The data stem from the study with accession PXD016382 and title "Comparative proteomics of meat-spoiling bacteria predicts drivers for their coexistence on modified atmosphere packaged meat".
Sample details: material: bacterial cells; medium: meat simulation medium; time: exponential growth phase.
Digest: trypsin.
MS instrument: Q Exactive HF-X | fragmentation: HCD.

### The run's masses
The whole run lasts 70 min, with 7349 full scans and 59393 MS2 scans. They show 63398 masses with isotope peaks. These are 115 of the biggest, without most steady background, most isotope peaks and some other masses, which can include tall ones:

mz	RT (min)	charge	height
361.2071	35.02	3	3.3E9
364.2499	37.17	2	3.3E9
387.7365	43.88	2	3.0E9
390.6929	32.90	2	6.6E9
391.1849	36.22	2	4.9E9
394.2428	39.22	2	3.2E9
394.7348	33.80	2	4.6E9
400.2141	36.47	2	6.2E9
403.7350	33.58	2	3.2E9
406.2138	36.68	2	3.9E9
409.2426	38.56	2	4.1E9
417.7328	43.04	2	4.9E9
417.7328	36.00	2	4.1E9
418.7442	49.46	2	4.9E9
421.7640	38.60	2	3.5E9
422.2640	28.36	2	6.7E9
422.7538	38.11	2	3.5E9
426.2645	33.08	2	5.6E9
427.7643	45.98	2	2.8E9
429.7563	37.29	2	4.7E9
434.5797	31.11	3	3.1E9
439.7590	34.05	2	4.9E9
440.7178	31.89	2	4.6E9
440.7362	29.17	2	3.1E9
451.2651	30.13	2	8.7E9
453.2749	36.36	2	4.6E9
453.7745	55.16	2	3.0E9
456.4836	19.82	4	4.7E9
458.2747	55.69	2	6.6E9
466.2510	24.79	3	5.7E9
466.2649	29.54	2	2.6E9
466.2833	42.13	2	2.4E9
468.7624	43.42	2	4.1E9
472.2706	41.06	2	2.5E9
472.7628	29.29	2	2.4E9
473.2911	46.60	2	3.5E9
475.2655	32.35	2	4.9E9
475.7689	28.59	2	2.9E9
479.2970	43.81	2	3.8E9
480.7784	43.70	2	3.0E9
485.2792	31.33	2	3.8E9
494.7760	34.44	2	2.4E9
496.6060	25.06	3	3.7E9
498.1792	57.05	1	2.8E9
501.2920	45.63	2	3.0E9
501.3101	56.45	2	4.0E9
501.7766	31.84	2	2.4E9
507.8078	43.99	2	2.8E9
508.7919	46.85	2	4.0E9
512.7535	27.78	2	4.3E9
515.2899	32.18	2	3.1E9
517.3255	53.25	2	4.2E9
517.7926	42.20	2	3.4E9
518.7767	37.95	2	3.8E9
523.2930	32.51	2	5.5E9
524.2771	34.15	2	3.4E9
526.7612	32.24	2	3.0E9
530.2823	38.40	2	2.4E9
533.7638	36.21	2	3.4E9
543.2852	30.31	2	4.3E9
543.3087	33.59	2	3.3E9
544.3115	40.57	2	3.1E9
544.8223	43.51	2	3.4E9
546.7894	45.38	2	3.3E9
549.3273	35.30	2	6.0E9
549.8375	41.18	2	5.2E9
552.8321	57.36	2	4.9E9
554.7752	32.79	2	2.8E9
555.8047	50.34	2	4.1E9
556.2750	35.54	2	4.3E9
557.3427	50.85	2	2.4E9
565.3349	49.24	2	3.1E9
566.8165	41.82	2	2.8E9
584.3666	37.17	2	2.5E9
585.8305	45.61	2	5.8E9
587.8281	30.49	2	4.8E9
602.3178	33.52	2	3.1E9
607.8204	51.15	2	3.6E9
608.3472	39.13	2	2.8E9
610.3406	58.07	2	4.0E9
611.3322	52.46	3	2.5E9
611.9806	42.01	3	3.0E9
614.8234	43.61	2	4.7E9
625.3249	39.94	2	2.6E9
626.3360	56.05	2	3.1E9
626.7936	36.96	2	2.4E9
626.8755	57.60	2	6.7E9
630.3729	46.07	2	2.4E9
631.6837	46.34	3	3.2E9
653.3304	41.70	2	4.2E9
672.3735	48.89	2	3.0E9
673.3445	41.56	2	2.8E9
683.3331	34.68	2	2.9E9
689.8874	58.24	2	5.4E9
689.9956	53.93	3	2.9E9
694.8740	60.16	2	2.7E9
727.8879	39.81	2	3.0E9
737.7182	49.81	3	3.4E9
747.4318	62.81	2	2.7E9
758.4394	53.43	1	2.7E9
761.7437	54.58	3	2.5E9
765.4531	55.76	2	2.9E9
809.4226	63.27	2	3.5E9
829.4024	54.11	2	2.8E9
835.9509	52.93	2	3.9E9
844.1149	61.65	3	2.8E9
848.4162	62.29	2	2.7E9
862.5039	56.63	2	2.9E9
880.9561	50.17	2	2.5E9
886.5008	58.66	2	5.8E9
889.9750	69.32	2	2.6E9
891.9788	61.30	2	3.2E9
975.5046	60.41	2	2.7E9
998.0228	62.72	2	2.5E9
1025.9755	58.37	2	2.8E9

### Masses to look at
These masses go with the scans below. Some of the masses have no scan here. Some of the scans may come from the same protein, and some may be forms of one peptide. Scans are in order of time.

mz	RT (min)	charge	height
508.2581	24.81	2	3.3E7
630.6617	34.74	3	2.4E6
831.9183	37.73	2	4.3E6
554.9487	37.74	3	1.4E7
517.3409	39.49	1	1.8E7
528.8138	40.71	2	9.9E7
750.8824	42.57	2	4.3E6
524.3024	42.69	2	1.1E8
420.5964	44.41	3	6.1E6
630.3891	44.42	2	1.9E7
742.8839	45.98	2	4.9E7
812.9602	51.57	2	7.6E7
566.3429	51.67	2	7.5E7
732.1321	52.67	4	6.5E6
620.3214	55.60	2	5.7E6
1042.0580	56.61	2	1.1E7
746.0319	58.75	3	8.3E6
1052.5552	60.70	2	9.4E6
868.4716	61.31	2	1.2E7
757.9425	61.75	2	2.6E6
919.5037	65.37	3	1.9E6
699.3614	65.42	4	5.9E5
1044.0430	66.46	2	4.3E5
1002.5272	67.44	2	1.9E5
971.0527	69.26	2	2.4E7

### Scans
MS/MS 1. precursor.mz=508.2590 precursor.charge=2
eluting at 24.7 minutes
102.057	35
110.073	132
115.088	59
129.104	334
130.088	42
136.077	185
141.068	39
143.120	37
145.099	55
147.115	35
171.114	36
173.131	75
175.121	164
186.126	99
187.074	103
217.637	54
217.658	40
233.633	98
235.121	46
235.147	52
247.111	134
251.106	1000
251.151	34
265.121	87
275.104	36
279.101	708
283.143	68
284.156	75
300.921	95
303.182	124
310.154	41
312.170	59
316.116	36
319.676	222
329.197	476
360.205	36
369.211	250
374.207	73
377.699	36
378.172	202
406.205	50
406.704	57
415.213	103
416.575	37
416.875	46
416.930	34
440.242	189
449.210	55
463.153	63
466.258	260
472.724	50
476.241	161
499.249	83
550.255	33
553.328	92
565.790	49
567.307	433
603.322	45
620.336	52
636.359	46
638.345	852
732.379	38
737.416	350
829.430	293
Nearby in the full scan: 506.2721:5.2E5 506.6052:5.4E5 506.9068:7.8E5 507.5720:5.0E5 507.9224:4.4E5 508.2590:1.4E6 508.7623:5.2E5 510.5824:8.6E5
Sequences that fit:
1) DYVATHPGR: 99%
Annotated peaks:
a2: 251.106
y6: 638.345
b2: 279.101
y3: 329.197
y5: 567.307
y7: 737.416
y4: 466.258
y7^2+: 369.211
y6^2+: 319.676
b3: 378.172
Imm-Y: 136.077
y1: 175.121
Imm-H: 110.073
y4^2+: 233.633
p-H2O^2+: 499.249
y5^2+: 284.156
y3-NH3: 312.170
b4: 449.210
y6-H2O: 620.336
internal HP: 235.121
internal ATH: 310.154
internal VA-CO: 143.120
internal VA: 171.114
y7-H2O^2+: 360.205
b5: 550.255

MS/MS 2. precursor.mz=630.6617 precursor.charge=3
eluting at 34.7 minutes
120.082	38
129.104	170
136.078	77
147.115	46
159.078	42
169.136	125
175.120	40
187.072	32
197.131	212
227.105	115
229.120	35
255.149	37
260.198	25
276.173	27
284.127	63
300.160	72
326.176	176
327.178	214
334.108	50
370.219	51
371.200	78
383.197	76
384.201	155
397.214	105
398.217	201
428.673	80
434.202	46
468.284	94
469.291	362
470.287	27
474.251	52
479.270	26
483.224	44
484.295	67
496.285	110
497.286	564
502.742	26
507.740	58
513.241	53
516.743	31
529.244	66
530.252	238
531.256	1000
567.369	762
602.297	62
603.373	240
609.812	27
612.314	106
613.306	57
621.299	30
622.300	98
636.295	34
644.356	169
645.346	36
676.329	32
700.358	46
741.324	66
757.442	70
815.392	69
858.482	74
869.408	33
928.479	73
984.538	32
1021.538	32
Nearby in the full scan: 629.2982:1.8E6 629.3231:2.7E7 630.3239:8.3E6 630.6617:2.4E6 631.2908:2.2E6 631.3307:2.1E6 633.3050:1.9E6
Sequences that fit:
1) ARGDEPDKYTIGIGQNR: 90%
Annotated peaks:
y6: 644.356
Imm-Y: 136.078
y8: 858.482
y7: 757.442
b7: 741.324
b5: 529.244
b9-H2O^2+: 507.740
y4: 474.251
b13-NH3^2+: 700.358
y1: 175.120
b8: 869.408
y9: 1021.538
b9^2+: 516.743

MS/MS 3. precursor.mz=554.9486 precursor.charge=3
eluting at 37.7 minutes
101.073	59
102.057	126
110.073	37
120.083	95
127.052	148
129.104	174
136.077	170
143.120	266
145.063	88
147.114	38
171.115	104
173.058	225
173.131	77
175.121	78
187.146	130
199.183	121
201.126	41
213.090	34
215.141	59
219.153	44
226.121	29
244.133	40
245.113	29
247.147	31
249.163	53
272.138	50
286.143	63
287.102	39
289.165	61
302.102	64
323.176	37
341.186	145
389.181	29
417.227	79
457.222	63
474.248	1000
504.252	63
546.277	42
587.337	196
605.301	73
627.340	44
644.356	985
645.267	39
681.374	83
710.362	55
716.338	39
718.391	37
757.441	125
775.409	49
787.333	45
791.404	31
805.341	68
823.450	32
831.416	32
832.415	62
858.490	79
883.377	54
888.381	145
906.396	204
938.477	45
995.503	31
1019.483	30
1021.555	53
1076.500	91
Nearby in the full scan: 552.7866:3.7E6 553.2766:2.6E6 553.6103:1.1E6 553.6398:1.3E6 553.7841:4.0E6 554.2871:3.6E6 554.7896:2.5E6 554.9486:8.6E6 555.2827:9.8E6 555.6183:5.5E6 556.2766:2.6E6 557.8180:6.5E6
Relative to scan 2, the neutral mass is about 227.14 Da lighter. The peaks in common include scan 2's y1, y4, y6, y7, y8 and y9. Moved by the same mass: that scan's b5 to 302.102 (b3 here).
Sequences that fit:
1) GDEPDKYTIGIGQNR: 99%
Annotated peaks:
y4: 474.248
y6: 644.356
internal IG-CO: 143.120
b2: 173.058
b8: 906.396
y5: 587.337
Imm-Y: 136.077
internal PDK: 341.186
b8-H2O: 888.381
internal TI-CO: 187.146
Imm-E: 102.057
y7: 757.441
internal IG: 171.115
b10: 1076.500
a2: 145.063
y12^2+: 681.374
y8: 858.490
y3: 417.227
y1: 175.121
internal PDKYT: 605.301
b7: 805.341
b3: 302.102
internal PDKY: 504.252
y4-NH3: 457.222
y2: 289.165
internal TI: 215.141
Imm-Q: 101.073
y9: 1021.555
y2-NH3: 272.138
b7-H2O: 787.333
internal DK: 244.133
internal PDKYTI: 718.391
internal PD: 213.090
b9: 1019.483

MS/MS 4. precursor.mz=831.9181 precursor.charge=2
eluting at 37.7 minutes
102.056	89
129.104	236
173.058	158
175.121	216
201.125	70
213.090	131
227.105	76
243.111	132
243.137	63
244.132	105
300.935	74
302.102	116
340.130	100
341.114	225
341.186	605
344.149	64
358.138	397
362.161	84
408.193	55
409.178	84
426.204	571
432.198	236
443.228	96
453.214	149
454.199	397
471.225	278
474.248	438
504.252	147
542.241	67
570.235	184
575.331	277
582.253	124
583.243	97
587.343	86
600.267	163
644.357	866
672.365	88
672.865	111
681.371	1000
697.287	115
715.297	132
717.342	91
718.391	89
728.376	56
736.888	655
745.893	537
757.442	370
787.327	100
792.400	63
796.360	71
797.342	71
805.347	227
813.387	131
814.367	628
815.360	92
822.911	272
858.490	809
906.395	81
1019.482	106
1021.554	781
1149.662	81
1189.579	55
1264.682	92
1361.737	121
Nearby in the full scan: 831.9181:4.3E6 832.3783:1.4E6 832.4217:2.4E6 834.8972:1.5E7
Same neutral mass as scan 3, in a different charge state and at about the same time. Recurring here: that scan's b9, y1, y4, y6, y7, y8, y9 and y12^2+.
Sequences that fit:
1) GDEPDKYTIGIGQNR: 99%
Annotated peaks:
y12^2+: 681.371
y6: 644.357
y8: 858.490
y9: 1021.554
y13-H2O^2+: 736.888
internal PDK: 341.186
y13^2+: 745.893
y4: 474.248
y7: 757.442
y10^2+: 575.331
p-H2O^2+: 822.911
b7: 805.347
y1: 175.121
b2: 173.058
internal PDKY: 504.252
internal QN: 243.111
internal PD: 213.090
y12: 1361.737
b3: 302.102
y12-NH3^2+: 672.865
b9: 1019.482
internal DK: 244.132
y11: 1264.682
Imm-E: 102.056
internal PDKYTI: 718.391
y12-H2O^2+: 672.365
b8: 906.395
y10: 1149.662
internal EP: 227.105
b11: 1189.579

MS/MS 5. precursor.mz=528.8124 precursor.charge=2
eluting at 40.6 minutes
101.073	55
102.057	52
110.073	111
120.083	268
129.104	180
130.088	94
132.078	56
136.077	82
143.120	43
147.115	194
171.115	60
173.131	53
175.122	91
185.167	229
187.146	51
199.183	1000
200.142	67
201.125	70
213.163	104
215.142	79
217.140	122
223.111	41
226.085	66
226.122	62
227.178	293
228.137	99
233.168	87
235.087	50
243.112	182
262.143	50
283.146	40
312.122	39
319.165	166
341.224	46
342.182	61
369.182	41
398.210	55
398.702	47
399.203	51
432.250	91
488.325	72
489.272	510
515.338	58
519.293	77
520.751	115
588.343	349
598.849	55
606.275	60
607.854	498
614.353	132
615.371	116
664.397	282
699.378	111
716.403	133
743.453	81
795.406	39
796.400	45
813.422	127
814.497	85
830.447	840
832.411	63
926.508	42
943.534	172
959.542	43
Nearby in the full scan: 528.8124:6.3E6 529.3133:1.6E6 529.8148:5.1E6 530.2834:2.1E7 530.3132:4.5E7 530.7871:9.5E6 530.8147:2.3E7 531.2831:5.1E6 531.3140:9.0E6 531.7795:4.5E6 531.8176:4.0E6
Sequences that fit:
1) LLNQVGLGDK: 99%
Annotated peaks:
a2: 199.183
y8: 830.447
y5: 489.272
y6: 588.343
b2: 227.178
y1: 147.115
internal NQ: 243.112
y1-H2O: 129.104
y9: 943.534
y3: 319.165
y7: 716.403
y8-NH3: 813.422
y7-NH3: 699.378
internal LN: 228.137
y1-NH3: 130.088
y4: 432.250
internal LN-CO: 200.142
internal NQV: 342.182
internal GL: 171.115
Imm-Q: 101.073
internal NQVG: 399.203
y2: 262.143
b3: 341.224
internal GL-CO: 143.120
y9-NH3: 926.508

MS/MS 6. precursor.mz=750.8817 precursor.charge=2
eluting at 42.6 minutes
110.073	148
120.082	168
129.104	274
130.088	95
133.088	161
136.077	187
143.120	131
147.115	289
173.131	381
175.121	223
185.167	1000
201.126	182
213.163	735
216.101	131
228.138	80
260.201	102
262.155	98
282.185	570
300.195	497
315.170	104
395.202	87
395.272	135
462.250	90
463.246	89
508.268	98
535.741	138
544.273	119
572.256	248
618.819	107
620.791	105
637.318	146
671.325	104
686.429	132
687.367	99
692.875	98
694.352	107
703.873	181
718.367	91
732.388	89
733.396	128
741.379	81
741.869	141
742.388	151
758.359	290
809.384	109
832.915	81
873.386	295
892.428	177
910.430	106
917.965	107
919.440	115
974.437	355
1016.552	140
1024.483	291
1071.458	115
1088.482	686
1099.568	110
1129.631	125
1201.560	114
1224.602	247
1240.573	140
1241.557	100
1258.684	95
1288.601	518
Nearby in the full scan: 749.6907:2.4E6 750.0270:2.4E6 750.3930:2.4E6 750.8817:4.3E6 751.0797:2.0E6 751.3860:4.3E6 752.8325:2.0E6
Sequences that fit:
1) IVSINTDSVYM(ox)SR: 99%
Annotated peaks:
a2: 185.167
b2: 213.163
y9: 1088.482
b3-H2O: 282.185
y11: 1288.601
b3: 300.195
internal SI-CO: 173.131
y8: 974.437
y7: 873.386
y9-CH4SO: 1024.483
y6: 758.359
y4: 572.256
y11-CH4SO: 1224.602
y1: 175.121
Imm-Y: 136.077
internal SI: 201.126
p-H2O^2+: 741.869
y9-H2O^2+: 535.741
b4-H2O: 395.272
internal NT: 216.101
y9-NH3: 1071.458
y10: 1201.560
y7-CH4SO: 809.384
y5: 671.325
internal SIN: 315.170
y2: 262.155
internal IN: 228.138

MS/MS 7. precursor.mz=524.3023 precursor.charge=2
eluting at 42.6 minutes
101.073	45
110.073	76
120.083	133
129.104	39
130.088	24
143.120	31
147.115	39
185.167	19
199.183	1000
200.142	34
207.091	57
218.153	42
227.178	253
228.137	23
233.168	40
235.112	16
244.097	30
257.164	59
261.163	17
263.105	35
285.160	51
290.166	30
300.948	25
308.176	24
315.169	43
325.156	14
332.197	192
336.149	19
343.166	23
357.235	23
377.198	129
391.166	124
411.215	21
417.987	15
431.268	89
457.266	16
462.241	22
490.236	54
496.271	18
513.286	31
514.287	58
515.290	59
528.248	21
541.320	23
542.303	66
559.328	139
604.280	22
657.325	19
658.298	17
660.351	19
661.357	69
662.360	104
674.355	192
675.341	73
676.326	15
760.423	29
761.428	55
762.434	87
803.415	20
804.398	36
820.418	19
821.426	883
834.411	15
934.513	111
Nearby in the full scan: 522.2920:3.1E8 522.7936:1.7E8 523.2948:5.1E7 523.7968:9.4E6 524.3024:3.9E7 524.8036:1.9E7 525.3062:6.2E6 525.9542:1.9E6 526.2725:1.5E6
Sequences that fit:
1) IIFDQVNAK: 99%
Annotated peaks:
a2: 199.183
y7: 821.426
b2: 227.178
y6: 674.355
y3: 332.197
y5: 559.328
Imm-F: 120.083
internal FDQ: 391.166
y8: 934.513
y4: 431.268
y5-NH3: 542.303
internal FDQV: 490.236
internal VNA: 285.160
Imm-Q: 101.073
y3-NH3: 315.169
y2: 218.153
internal IF-CO: 233.168
y1-H2O: 129.104
y1: 147.115
y7-NH3: 804.398
internal FD: 263.105
y2-H2O: 200.142
internal DQ: 244.097
y1-NH3: 130.088
internal QV: 228.137
internal DQV: 343.166
y7^2+: 411.215
y7-H2O: 803.415
y6-NH3: 657.325
internal IF: 261.163
internal FD-CO: 235.112

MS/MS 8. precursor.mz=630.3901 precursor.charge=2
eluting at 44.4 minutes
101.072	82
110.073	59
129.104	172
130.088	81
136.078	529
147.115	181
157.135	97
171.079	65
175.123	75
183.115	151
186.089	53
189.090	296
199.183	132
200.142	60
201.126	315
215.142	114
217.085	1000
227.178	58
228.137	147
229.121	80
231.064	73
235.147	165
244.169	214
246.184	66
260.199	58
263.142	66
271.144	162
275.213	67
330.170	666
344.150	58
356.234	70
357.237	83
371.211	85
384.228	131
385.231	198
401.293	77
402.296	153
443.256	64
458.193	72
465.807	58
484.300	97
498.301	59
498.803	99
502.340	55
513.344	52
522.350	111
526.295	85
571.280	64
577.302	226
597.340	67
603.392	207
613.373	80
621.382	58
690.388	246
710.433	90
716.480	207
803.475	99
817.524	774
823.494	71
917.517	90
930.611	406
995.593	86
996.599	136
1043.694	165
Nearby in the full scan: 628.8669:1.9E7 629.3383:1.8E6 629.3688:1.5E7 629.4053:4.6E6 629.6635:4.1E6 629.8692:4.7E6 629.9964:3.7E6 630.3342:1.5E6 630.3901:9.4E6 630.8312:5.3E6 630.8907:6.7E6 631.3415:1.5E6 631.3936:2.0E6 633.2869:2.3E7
Sequences that fit:
1) SELLTITNLKK: 99%
Annotated peaks:
b2: 217.085
y7: 817.524
b3: 330.170
y8: 930.611
a2: 189.090
y5: 603.392
y6: 716.480
y1: 147.115
y1-H2O: 129.104
y9: 1043.694
internal NL: 228.137
internal LL-CO: 199.183
internal LT: 215.142
y9^2+: 522.350
b5-H2O: 526.295
y1-NH3: 130.088
internal NLK: 356.234
y2: 275.213
b4: 443.256
internal NL-CO: 200.142
internal LL: 227.178
y8^2+: 465.807
p-H2O^2+: 621.382
y4: 502.340
y9-H2O^2+: 513.344
Probable co-eluting peptide: DDLNLISSAGQK/2 at m/z 630.83, with b2 231.064, b3 344.150, b4 458.193, b5 571.280, y6 577.302, y7 690.388, y8 803.475, y9 917.517

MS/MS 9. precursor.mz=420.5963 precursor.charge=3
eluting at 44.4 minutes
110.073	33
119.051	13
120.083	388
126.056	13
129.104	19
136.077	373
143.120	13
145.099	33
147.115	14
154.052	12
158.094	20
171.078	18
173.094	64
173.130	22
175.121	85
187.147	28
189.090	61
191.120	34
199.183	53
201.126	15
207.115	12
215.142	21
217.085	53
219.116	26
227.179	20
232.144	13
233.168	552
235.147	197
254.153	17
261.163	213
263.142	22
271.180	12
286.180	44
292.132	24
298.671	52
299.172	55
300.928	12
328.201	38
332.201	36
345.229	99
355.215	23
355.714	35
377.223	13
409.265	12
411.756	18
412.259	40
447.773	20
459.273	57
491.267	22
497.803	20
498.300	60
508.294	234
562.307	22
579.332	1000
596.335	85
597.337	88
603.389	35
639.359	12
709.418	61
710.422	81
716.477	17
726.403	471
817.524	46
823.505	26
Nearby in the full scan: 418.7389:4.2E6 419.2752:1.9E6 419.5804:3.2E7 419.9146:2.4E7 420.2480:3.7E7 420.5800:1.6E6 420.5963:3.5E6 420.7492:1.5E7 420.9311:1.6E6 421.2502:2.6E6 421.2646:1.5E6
Same neutral mass as scan 8, in a different charge state and at about the same time. Shared peaks include that scan's b2, y1, y5, y6 and y7.
Sequences that fit:
1) SELLTITNLKK: 90%
Annotated peaks:
a2: 189.090
b2: 217.085
y7: 817.524
y5: 603.389
y1-H2O: 129.104
y6: 716.477
y1: 147.115
y7^2+: 409.265
Probable co-eluting peptide: YVTAILHNIGR/3 at m/z 419.58, with y1 175.121, y2 232.144, b2 263.142, y3 345.229, y4 459.273, y5 596.335, y6 709.418

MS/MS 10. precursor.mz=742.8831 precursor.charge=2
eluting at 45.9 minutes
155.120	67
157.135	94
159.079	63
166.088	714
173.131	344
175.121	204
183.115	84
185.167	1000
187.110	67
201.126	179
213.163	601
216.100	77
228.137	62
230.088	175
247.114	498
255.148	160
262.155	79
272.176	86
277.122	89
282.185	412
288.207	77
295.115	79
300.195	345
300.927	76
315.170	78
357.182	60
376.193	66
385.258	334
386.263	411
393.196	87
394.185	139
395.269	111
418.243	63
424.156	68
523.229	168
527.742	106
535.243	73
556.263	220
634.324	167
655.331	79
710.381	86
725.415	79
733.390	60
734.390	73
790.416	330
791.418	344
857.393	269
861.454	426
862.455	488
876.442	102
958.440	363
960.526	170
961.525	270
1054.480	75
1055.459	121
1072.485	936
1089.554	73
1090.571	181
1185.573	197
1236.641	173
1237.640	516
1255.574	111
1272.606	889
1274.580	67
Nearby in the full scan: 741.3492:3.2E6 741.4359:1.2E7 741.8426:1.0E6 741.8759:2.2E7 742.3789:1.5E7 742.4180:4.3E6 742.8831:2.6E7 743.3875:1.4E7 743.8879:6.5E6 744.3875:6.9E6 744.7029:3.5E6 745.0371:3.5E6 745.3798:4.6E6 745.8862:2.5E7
Against scan 6, the neutral mass is about 16.00 Da lighter. Recurring here: that scan's b2, b3, y1 and y2. Moved by the same mass: scan 6's y4 to 556.263, y5 to 655.331, y7 to 857.393, y8 to 958.440, y9 to 1072.485.
Sequences that fit:
1) IVSINTDSVYMSR: 99%
Annotated peaks:
a2: 185.167
y9: 1072.485
y11: 1272.606
b2: 213.163
b3-H2O: 282.185
y8: 958.440
b3: 300.195
internal SI-CO: 173.131
y7: 857.393
y4: 556.263
y1: 175.121
y10: 1185.573
internal SI: 201.126
y9-NH3: 1055.459
y11-NH3: 1255.574
b4-H2O: 395.269
y9-H2O^2+: 527.742
y3: 393.196
internal SI-H2O: 183.115
y5: 655.331
y2: 262.155
internal YM: 295.115
internal SIN: 315.170
internal NT: 216.100
y9-H2O: 1054.480
internal VS: 187.110
internal IN: 228.137
Probable co-eluting peptide: VM(ox)FEVAGVSEATAR/2 at m/z 741.88, with b2 247.114, b3 394.185, y4 418.243, b4 523.229, y6 634.324, y7 733.390, y8 790.416, y9 861.454, y10 960.526, y12 1236.641

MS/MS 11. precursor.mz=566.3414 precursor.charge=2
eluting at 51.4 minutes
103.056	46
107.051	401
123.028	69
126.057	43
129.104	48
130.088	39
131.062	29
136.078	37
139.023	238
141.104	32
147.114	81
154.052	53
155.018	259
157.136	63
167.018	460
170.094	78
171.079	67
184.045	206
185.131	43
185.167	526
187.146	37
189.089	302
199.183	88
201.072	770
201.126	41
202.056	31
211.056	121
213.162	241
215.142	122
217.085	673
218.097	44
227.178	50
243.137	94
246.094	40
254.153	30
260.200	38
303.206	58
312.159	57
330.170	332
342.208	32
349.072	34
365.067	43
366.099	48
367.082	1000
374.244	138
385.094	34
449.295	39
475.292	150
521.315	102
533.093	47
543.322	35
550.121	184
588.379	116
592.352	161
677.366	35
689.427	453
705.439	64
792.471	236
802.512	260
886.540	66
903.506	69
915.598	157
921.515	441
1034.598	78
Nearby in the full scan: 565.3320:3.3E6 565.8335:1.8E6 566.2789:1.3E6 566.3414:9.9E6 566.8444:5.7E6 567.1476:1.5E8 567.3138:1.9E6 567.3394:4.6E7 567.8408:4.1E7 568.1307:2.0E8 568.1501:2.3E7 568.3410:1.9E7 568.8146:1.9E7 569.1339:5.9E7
Relative to scan 8, this peptide measures about 128.10 Da lighter. Shared peaks include scan 8's b2, b3 and y1. Shifted by that mass: scan 8's y4 to 374.244 (y3 here), y5 to 475.292 (y4 here), y6 to 588.379 (y5 here), y7 to 689.427 (y6 here), y8 to 802.512 (y7 here).
Sequences that fit:
1) SELLTITNLK: 99%
Annotated peaks:
b2: 217.085
y6: 689.427
b3: 330.170
a2: 189.089
y7: 802.512
y8: 915.598
y4: 475.292
y3: 374.244
y5: 588.379
y1: 147.114
b3-H2O: 312.159
y1-H2O: 129.104
y8-H2O^2+: 449.295
y1-NH3: 130.088
y2: 260.200
Probable co-eluting peptide: VLESLAFAGVK/2 at m/z 567.34, with b2 213.162, y3 303.206, b3 342.208, y5 521.315, y6 592.352, y7 705.439, y8 792.471, y9 921.515, y10 1034.598

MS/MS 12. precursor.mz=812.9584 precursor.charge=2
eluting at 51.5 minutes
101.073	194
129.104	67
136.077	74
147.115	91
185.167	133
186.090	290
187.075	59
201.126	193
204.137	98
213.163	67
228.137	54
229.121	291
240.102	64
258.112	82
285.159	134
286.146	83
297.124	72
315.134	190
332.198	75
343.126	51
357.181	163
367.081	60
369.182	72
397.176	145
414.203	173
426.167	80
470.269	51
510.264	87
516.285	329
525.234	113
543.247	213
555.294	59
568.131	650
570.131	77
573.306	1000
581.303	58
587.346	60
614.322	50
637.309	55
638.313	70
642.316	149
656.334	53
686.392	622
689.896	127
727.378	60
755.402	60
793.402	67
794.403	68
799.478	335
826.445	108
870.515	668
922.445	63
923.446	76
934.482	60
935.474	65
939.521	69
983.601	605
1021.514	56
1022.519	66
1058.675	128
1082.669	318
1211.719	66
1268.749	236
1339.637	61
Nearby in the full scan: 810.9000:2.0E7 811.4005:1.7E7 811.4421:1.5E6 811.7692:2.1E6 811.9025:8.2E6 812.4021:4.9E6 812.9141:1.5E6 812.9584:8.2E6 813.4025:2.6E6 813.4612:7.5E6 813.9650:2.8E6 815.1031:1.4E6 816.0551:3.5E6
Sequences that fit:
1) VEQGEVIAILGPSGAGK: 99%
Annotated peaks:
y7: 573.306
y10: 870.515
y8: 686.392
y11: 983.601
y9: 799.478
y6: 516.285
y12: 1082.669
b2: 229.121
internal QG: 186.090
b5: 543.247
Imm-Q: 101.073
a2: 201.126
internal EQG: 315.134
b4: 414.203
b3: 357.181
b6: 642.316
b4-NH3: 397.176
internal VI-CO: 185.167
y15-H2O^2+: 689.896
b5-H2O: 525.234
b8: 826.445
y2: 204.137
y1: 147.115
internal GEV: 286.146
internal EQ: 258.112
y4: 332.198
internal EQG-H2O: 297.124
b9: 939.521
internal VI: 213.163
y1-H2O: 129.104
y13: 1211.719
internal EQ-H2O: 240.102
b7: 755.402
internal GE: 187.075
y7-H2O: 555.294
a6: 614.322

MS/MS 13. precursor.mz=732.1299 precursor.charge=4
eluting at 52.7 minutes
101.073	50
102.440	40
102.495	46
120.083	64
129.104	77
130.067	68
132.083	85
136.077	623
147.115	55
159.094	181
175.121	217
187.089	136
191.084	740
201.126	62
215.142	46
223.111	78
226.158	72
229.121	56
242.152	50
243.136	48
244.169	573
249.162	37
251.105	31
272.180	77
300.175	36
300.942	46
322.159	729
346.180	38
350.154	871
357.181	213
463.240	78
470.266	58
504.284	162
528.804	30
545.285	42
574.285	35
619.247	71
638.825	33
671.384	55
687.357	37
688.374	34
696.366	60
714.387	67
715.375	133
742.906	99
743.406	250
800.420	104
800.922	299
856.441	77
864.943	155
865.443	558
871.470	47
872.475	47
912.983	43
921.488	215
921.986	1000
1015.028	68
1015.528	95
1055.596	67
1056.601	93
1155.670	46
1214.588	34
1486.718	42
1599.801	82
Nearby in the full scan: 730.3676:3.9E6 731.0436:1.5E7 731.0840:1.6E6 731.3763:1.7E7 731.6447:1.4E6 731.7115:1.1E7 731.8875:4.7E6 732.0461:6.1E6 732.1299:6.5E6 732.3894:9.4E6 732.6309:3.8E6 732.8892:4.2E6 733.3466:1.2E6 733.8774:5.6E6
Sequences that fit: unknown

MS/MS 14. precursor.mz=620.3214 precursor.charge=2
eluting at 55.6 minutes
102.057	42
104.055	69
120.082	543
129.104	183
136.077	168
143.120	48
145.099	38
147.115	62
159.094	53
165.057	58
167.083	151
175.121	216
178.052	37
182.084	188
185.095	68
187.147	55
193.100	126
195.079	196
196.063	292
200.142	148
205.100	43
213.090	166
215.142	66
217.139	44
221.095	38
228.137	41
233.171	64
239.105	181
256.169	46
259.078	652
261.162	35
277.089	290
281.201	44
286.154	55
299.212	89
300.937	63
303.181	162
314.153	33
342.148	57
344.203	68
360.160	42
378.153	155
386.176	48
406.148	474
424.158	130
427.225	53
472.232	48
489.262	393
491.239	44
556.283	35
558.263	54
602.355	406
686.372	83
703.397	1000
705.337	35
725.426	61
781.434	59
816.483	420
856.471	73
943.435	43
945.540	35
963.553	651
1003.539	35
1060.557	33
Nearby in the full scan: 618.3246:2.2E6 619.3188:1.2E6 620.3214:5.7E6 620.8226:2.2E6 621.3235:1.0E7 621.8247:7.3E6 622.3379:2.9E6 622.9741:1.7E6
Sequences that fit:
1) EM(ox)FLTLWQR: 99%
Annotated peaks:
y5: 703.397
b2-H2O: 259.078
y7: 963.553
Imm-F: 120.082
b3-H2O: 406.148
y6: 816.483
y3: 489.262
b2: 277.089
y1: 175.121
b2-CH4SO: 213.090
y2: 303.181
b3: 424.158
y5-NH3: 686.372
Imm-M: 104.055
internal LT: 215.142
internal LT-CO: 187.147
y2-NH3: 286.154
Imm-W: 159.094
y3-NH3: 472.232
b3-CH4SO: 360.160
a1: 102.057
y7-H2O: 945.540
internal FL: 261.162

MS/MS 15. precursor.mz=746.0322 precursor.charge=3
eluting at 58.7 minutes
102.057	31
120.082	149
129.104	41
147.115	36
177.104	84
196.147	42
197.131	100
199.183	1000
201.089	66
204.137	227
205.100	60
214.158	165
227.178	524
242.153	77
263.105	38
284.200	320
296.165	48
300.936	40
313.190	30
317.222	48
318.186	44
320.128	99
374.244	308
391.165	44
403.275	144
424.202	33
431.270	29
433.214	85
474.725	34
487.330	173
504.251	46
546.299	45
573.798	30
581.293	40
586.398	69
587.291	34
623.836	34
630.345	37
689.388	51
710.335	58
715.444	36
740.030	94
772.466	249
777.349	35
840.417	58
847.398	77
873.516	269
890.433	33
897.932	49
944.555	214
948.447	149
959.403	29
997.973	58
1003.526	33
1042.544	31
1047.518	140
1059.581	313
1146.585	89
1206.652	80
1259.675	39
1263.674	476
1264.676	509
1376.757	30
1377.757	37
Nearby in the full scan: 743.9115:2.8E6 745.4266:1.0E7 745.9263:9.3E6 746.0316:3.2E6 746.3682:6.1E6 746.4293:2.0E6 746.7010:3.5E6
Sequences that fit:
1) QLAEDGMTMLVVTHEMGFAR: 99%
Annotated peaks:
a2: 214.158
y8: 948.447
Imm-F: 120.082
y9: 1047.518
p-H2O^3+: 740.030
y10: 1146.585
y7: 847.398
b2: 242.153
y6: 710.335
y18^2+: 997.973
y15^2+: 840.417
y16^2+: 897.932
b3-NH3: 296.165
y5: 581.293
y11: 1259.675
y11^2+: 630.345
y8^2+: 474.725
y7^2+: 424.202
Imm-E: 102.057
b3: 313.190
y10^2+: 573.798
b9-H2O: 959.403
Probable co-eluting peptide: ILGFDATGEVIGLGK/2 at m/z 745.43, with y1 147.115, y2 204.137, b2 227.178, b3 284.200, y3 317.222, y4 374.244, b4 431.270, y5 487.330, b5 546.299, y6 586.398, y7 715.444, y8 772.466, y9 873.516, y10 944.555, b10 1003.526, y11 1059.581, y12 1206.652, y13 1263.674, y14 1376.757

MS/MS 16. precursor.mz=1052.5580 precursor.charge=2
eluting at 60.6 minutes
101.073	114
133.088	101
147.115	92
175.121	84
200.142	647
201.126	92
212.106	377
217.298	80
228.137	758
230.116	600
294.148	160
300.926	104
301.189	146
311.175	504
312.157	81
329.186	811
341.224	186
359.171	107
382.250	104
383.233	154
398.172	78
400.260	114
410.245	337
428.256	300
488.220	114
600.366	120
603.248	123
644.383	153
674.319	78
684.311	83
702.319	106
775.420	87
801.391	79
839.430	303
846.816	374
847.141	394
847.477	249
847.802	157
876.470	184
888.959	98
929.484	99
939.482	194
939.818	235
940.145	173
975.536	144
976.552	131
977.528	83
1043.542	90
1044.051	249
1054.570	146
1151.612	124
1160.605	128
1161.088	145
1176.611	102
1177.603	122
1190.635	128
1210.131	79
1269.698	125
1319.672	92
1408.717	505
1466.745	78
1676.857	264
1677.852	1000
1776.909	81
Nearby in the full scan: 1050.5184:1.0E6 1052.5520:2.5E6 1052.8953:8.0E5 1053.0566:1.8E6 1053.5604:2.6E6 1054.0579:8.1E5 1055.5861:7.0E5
Sequences that fit:
1) QTVVPNFEDVVTMGANAAIK: 90%
Annotated peaks:
b3: 329.186
b2: 230.116
b3-H2O: 311.175
b2-H2O: 212.106
b4-H2O: 410.245
b4: 428.256
y16: 1676.857
p-NH3^2+: 1044.051
y9: 876.470
y7: 644.383
a3: 301.189
y10: 975.536
internal PNFED: 603.248
a4: 400.260
a1: 101.073
internal PNFE: 488.220
internal PNFEDV: 702.319
y18-NH3^2+: 929.484
y1: 147.115
p-H2O^2+: 1043.542
y8: 775.420
b3-NH3: 312.157

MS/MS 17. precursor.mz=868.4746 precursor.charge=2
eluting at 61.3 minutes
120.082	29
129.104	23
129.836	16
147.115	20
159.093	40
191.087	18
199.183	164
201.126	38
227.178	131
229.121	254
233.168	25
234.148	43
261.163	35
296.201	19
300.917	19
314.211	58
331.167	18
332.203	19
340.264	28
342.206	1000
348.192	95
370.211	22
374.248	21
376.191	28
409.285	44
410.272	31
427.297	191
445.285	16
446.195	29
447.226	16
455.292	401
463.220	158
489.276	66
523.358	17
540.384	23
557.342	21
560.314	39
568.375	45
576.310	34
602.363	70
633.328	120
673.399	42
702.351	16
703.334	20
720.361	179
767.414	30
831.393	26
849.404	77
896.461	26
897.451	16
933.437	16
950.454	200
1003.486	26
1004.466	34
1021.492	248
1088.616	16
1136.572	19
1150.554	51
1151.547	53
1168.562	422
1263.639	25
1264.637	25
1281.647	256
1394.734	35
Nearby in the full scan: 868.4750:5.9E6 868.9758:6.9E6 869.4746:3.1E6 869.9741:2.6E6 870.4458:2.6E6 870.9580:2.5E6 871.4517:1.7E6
Sequences that fit:
1) IDLIIFATESGIDNSK: 99%
Annotated peaks:
b3: 342.206
y11: 1168.562
b4: 455.292
y12: 1281.647
b2: 229.121
y10: 1021.492
y9: 950.454
a4: 427.297
y7: 720.361
internal LI-CO: 199.183
y4: 463.220
internal LI: 227.178
y6: 633.328
y3: 348.192
y8: 849.404
a3: 314.211
y11-H2O isotope: 1151.547
y11-H2O: 1150.554
b5: 568.375
y2: 234.148
a2: 201.126
y13: 1394.734
internal IF: 261.163
y10-NH3: 1004.466
y5: 576.310
Imm-F: 120.082
y4-NH3: 446.195
internal LII: 340.264
y10-H2O: 1003.486
y8-H2O: 831.393
internal IF-CO: 233.168
y12-H2O isotope: 1264.637
y12-H2O: 1263.639
a5: 540.384
y1-H2O: 129.104
internal IIF: 374.248
y1: 147.115
y7-NH3: 703.334
internal IFA: 332.203
y3-NH3: 331.167
internal IIFA: 445.285
y7-H2O: 702.351

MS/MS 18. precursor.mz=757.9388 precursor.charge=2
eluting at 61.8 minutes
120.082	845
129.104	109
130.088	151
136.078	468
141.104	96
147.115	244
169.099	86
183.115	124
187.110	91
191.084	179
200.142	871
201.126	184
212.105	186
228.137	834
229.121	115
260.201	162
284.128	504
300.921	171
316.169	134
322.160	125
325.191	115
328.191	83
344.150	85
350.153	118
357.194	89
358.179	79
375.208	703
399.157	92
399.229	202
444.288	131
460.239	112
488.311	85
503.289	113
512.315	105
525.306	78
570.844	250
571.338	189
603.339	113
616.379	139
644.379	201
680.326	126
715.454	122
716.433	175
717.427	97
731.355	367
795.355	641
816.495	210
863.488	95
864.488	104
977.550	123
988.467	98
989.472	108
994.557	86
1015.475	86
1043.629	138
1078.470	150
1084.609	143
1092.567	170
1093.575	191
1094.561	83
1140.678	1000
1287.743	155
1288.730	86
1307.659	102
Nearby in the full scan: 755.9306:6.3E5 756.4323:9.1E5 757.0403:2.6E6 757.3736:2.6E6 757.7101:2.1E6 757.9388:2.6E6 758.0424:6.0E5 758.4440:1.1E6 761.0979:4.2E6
Sequences that fit:
1) NLFPNLTVIENIK: 99%
Annotated peaks:
y10: 1140.678
a2: 200.142
Imm-F: 120.082
b2: 228.137
b3: 375.208
y10^2+: 570.844
y1: 147.115
y7: 816.495
y11^2+: 644.379
internal PN: 212.105
internal TV: 201.126
y2: 260.201
y11: 1287.743
y1-NH3: 130.088
y5: 616.379
y9: 1043.629
internal TV-H2O: 183.115
internal PNL: 325.191
y4: 503.289
y1-H2O: 129.104
b3-H2O: 357.194
b3-NH3: 358.179

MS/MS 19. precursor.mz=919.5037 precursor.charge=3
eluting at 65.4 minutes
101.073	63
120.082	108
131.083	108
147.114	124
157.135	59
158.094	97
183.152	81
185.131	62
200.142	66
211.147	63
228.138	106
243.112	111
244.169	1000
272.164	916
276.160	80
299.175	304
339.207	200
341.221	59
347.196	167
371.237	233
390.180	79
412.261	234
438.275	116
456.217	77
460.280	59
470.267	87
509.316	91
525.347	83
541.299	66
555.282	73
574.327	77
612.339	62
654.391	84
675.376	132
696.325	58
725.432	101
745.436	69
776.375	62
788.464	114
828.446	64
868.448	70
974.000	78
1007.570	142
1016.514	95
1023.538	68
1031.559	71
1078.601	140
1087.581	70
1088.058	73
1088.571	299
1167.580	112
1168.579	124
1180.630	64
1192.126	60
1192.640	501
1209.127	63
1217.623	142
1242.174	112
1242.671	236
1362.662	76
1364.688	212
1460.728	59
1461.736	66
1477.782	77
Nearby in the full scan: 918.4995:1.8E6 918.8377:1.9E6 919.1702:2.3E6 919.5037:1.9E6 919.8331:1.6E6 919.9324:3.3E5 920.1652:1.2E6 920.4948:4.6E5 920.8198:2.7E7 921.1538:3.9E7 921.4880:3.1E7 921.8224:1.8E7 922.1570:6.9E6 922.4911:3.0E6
Sequences that fit:
1) AINLLEAPTAGEVIFEGNELTNLAEK: 90%
Annotated peaks:
b3: 299.175
y10: 1088.571
b4: 412.261
y12: 1364.688
y3: 347.196
y11: 1217.623
y6: 675.376
y1: 147.114
y7: 788.464
Imm-F: 120.082
b7: 725.432
internal NLLE: 470.267
b6: 654.391
b5: 525.347
y2: 276.160
y5: 574.327
y13: 1477.782
internal PTAGE: 456.217
internal PTAGEV: 555.282
y9: 1031.559
y13-NH3 isotope: 1461.736
b12: 1180.630
b2: 185.131
y13-NH3: 1460.728
a2: 157.135
y4: 460.280
internal INL: 341.221

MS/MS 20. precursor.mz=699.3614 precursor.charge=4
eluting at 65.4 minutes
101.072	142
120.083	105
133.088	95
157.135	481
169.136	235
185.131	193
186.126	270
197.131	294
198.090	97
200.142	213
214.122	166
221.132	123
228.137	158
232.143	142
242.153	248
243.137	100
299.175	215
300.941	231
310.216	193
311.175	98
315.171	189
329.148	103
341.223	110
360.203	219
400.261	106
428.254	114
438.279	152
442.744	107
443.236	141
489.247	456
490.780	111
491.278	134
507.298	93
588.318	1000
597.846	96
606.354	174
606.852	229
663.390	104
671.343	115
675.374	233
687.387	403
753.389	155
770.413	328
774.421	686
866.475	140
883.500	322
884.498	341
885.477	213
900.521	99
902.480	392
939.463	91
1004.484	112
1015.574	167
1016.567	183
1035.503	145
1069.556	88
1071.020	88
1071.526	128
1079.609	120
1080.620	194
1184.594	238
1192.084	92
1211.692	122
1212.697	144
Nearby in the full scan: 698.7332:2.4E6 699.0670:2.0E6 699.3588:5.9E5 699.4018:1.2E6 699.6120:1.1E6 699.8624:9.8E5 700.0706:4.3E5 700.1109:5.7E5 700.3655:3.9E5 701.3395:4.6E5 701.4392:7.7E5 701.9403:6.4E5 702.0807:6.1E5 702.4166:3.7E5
Sequences that fit:
1) AINLLEAPTAGEVIFEGNELTNLAEK plus a calcium ion in place of two protons (+37.947 Da), site not determined: 40%
Annotated peaks:
a2: 157.135
y6: 675.374
b3: 299.175
b2: 185.131
y19^2+: 1035.503
y20^2+ isotope: 1071.526
Imm-F: 120.083
y22^2+: 1192.084
y20^2+: 1071.020

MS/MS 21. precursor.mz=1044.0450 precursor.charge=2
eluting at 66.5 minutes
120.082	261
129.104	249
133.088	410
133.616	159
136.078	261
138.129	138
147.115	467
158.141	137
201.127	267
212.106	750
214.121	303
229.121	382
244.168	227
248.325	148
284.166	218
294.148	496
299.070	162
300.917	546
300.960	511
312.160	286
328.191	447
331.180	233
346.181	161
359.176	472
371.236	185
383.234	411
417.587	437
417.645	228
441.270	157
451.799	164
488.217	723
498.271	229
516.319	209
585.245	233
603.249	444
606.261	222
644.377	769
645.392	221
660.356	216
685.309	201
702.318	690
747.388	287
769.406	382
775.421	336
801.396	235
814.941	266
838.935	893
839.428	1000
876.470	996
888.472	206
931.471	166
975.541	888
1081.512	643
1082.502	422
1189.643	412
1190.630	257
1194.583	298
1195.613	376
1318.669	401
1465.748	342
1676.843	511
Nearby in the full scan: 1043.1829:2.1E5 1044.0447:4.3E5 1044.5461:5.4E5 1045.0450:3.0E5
Relative to scan 16, the neutral mass is about 17.03 Da lighter. The peaks in common include that scan's y1, y7, y8, y9, y10 and y16. Moved by the same mass: scan 16's b3 to 312.160.
Sequences that fit:
1) (pyro)-QTVVPNFEDVVTMGANAAIK: 99%
Annotated peaks:
y9: 876.470
y16^2+: 838.935
y10: 975.541
y7: 644.377
internal PNFE: 488.217
internal PNFEDV: 702.318
y16: 1676.843
b3-H2O: 294.148
internal PNF: 359.176
y1: 147.115
internal PNFED: 603.249
y12: 1189.643
y13: 1318.669
b7: 769.406
y14: 1465.748
y8: 775.421
b11-NH3: 1194.583
b3: 312.160
Imm-F: 120.082
y1-H2O: 129.104
a3: 284.166
y5: 516.319
y17^2+: 888.472

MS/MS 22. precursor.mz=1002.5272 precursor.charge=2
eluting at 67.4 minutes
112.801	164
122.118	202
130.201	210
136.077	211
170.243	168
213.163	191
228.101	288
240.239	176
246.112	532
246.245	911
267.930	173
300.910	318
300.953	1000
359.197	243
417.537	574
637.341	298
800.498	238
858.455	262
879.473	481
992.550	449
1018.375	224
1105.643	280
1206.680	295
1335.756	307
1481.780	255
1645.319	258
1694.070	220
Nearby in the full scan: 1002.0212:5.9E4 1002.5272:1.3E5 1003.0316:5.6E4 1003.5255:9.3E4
Sequences that fit:
1) SSALYM(ox)QTLLELSEFVR as its M+1 isotope: 99%
Annotated peaks:
b3: 246.112
y7: 879.473
y8: 992.550
y5: 637.341
y10: 1206.680
b3-H2O: 228.101
y9: 1105.643
y12: 1481.780
b4: 359.197
Imm-Y: 136.077

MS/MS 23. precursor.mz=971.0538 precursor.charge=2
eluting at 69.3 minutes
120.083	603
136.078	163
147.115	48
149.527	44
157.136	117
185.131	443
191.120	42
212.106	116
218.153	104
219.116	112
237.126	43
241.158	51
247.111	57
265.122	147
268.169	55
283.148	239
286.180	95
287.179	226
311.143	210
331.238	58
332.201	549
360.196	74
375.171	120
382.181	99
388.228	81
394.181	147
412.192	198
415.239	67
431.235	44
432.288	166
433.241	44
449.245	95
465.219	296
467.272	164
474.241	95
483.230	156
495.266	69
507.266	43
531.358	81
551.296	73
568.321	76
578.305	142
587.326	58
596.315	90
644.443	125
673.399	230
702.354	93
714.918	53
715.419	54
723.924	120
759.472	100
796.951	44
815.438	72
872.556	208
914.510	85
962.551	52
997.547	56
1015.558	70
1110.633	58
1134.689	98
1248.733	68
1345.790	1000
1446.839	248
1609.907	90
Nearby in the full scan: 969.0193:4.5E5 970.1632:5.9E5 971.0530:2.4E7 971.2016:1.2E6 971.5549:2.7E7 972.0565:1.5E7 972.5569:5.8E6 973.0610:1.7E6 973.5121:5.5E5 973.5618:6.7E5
Sequences that fit:
1) IAFYTPNYVLDLVTLAK: 99%
Annotated peaks:
y12: 1345.790
Imm-F: 120.083
b3: 332.201
b2: 185.131
y13: 1446.839
internal FY-CO: 283.148
y12^2+: 673.399
internal FY: 311.143
y8: 872.556
internal FYT: 412.192
y4: 432.288
a4: 467.272
Imm-Y: 136.078
internal AFYT: 483.230
internal FYT-H2O: 394.181
internal YT: 265.122
b5-H2O: 578.305
y6: 644.443
internal PNY: 375.171
y13^2+: 723.924
a2: 157.136
internal PN: 212.106
internal AF: 219.116
y2: 218.153
y7: 759.472
internal AFY: 382.181
y10: 1134.689
internal PNYV: 474.241
internal TLA: 286.180
internal PNYVLD: 702.354
y14: 1609.907
b5: 596.315
y16^2+: 914.510
y5: 531.358
a5: 568.321
b4: 495.266
y11: 1248.733
internal PNYVL: 587.326
y3: 331.238
internal YT-H2O: 247.111
internal TLA-H2O: 268.169
y13-H2O^2+ isotope: 715.419
y13-H2O^2+: 714.918
y1: 147.115
internal YT-CO: 237.126
internal AF-CO: 191.120

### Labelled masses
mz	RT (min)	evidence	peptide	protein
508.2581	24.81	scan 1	DYVATHPGR	Hydroxymethylglutaryl-CoA synthase (A0A9Q3XSV8)
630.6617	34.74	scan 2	ARGDEPDKYTIGIGQNR	Hydroxymethylglutaryl-CoA synthase (A0A9Q3XSV8)
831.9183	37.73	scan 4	GDEPDKYTIGIGQNR	Hydroxymethylglutaryl-CoA synthase (A0A9Q3XSV8)
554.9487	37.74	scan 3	GDEPDKYTIGIGQNR	Hydroxymethylglutaryl-CoA synthase (A0A9Q3XSV8)
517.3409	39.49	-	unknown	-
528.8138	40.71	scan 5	LLNQVGLGDK	ABC-type polar amino acid transport system, ATPase component (A0A9Q3XTI7)
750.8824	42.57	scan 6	IVSINTDSVYM(ox)SR	Hydroxymethylglutaryl-CoA synthase (A0A9Q3XSV8)
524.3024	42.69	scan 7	IIFDQVNAK	ABC-type polar amino acid transport system, ATPase component (A0A9Q3XTI7)
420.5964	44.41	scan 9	SELLTITNLKK	ABC-type polar amino acid transport system, ATPase component (A0A9Q3XTI7)
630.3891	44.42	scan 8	SELLTITNLKK	ABC-type polar amino acid transport system, ATPase component (A0A9Q3XTI7)
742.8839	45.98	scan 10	IVSINTDSVYMSR	Hydroxymethylglutaryl-CoA synthase (A0A9Q3XSV8)
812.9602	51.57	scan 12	VEQGEVIAILGPSGAGK	ABC-type polar amino acid transport system, ATPase component (A0A9Q3XTI7)
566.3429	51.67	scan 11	SELLTITNLK	ABC-type polar amino acid transport system, ATPase component (A0A9Q3XTI7)
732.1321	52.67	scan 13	unknown	-
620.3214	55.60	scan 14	EM(ox)FLTLWQR	Hydroxymethylglutaryl-CoA synthase (A0A9Q3XSV8)
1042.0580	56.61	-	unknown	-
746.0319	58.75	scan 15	QLAEDGMTMLVVTHEMGFAR	ABC-type polar amino acid transport system, ATPase component (A0A9Q3XTI7)
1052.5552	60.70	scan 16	QTVVPNFEDVVTMGANAAIK	Hydroxymethylglutaryl-CoA synthase (A0A9Q3XSV8)
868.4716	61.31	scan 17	IDLIIFATESGIDNSK	Hydroxymethylglutaryl-CoA synthase (A0A9Q3XSV8)
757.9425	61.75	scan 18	NLFPNLTVIENIK	ABC-type polar amino acid transport system, ATPase component (A0A9Q3XTI7)
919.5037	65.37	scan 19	AINLLEAPTAGEVIFEGNELTNLAEK	ABC-type polar amino acid transport system, ATPase component (A0A9Q3XTI7)
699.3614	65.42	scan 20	AINLLEAPTAGEVIFEGNELTNLAEK + a calcium ion in place of two protons (+37.947 Da) (site open) (only a guess)	ABC-type polar amino acid transport system, ATPase component (A0A9Q3XTI7), if the peptide is right
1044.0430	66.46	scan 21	(pyro)-QTVVPNFEDVVTMGANAAIK	Hydroxymethylglutaryl-CoA synthase (A0A9Q3XSV8)
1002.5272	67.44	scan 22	SSALYM(ox)QTLLELSEFVR as its M+1 isotope	Hydroxymethylglutaryl-CoA synthase (A0A9Q3XSV8)
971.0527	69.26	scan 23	IAFYTPNYVLDLVTLAK	Hydroxymethylglutaryl-CoA synthase (A0A9Q3XSV8)

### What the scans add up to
- Scans 1, 2, 3, 4, 6, 10, 14, 16, 17, 21, 22 and 23: 9 peptides of Hydroxymethylglutaryl-CoA synthase (KIJ12_04800, A0A9Q3XSV8). These scans cover residues 8-61, 71-103, 123-131, 168-180 and 207-215 of its 386 residues.
- Scans 5, 7, 8, 9, 11, 12, 15, 18 and 19: 8 peptides of ABC-type polar amino acid transport system, ATPase component (C122C_1854, A0A9Q3XTI7). These scans cover residues 2-12, 18-43, 49-74, 91-103, 124-133 and 185-204 of its 244 residues. Scan 20 may belong here too.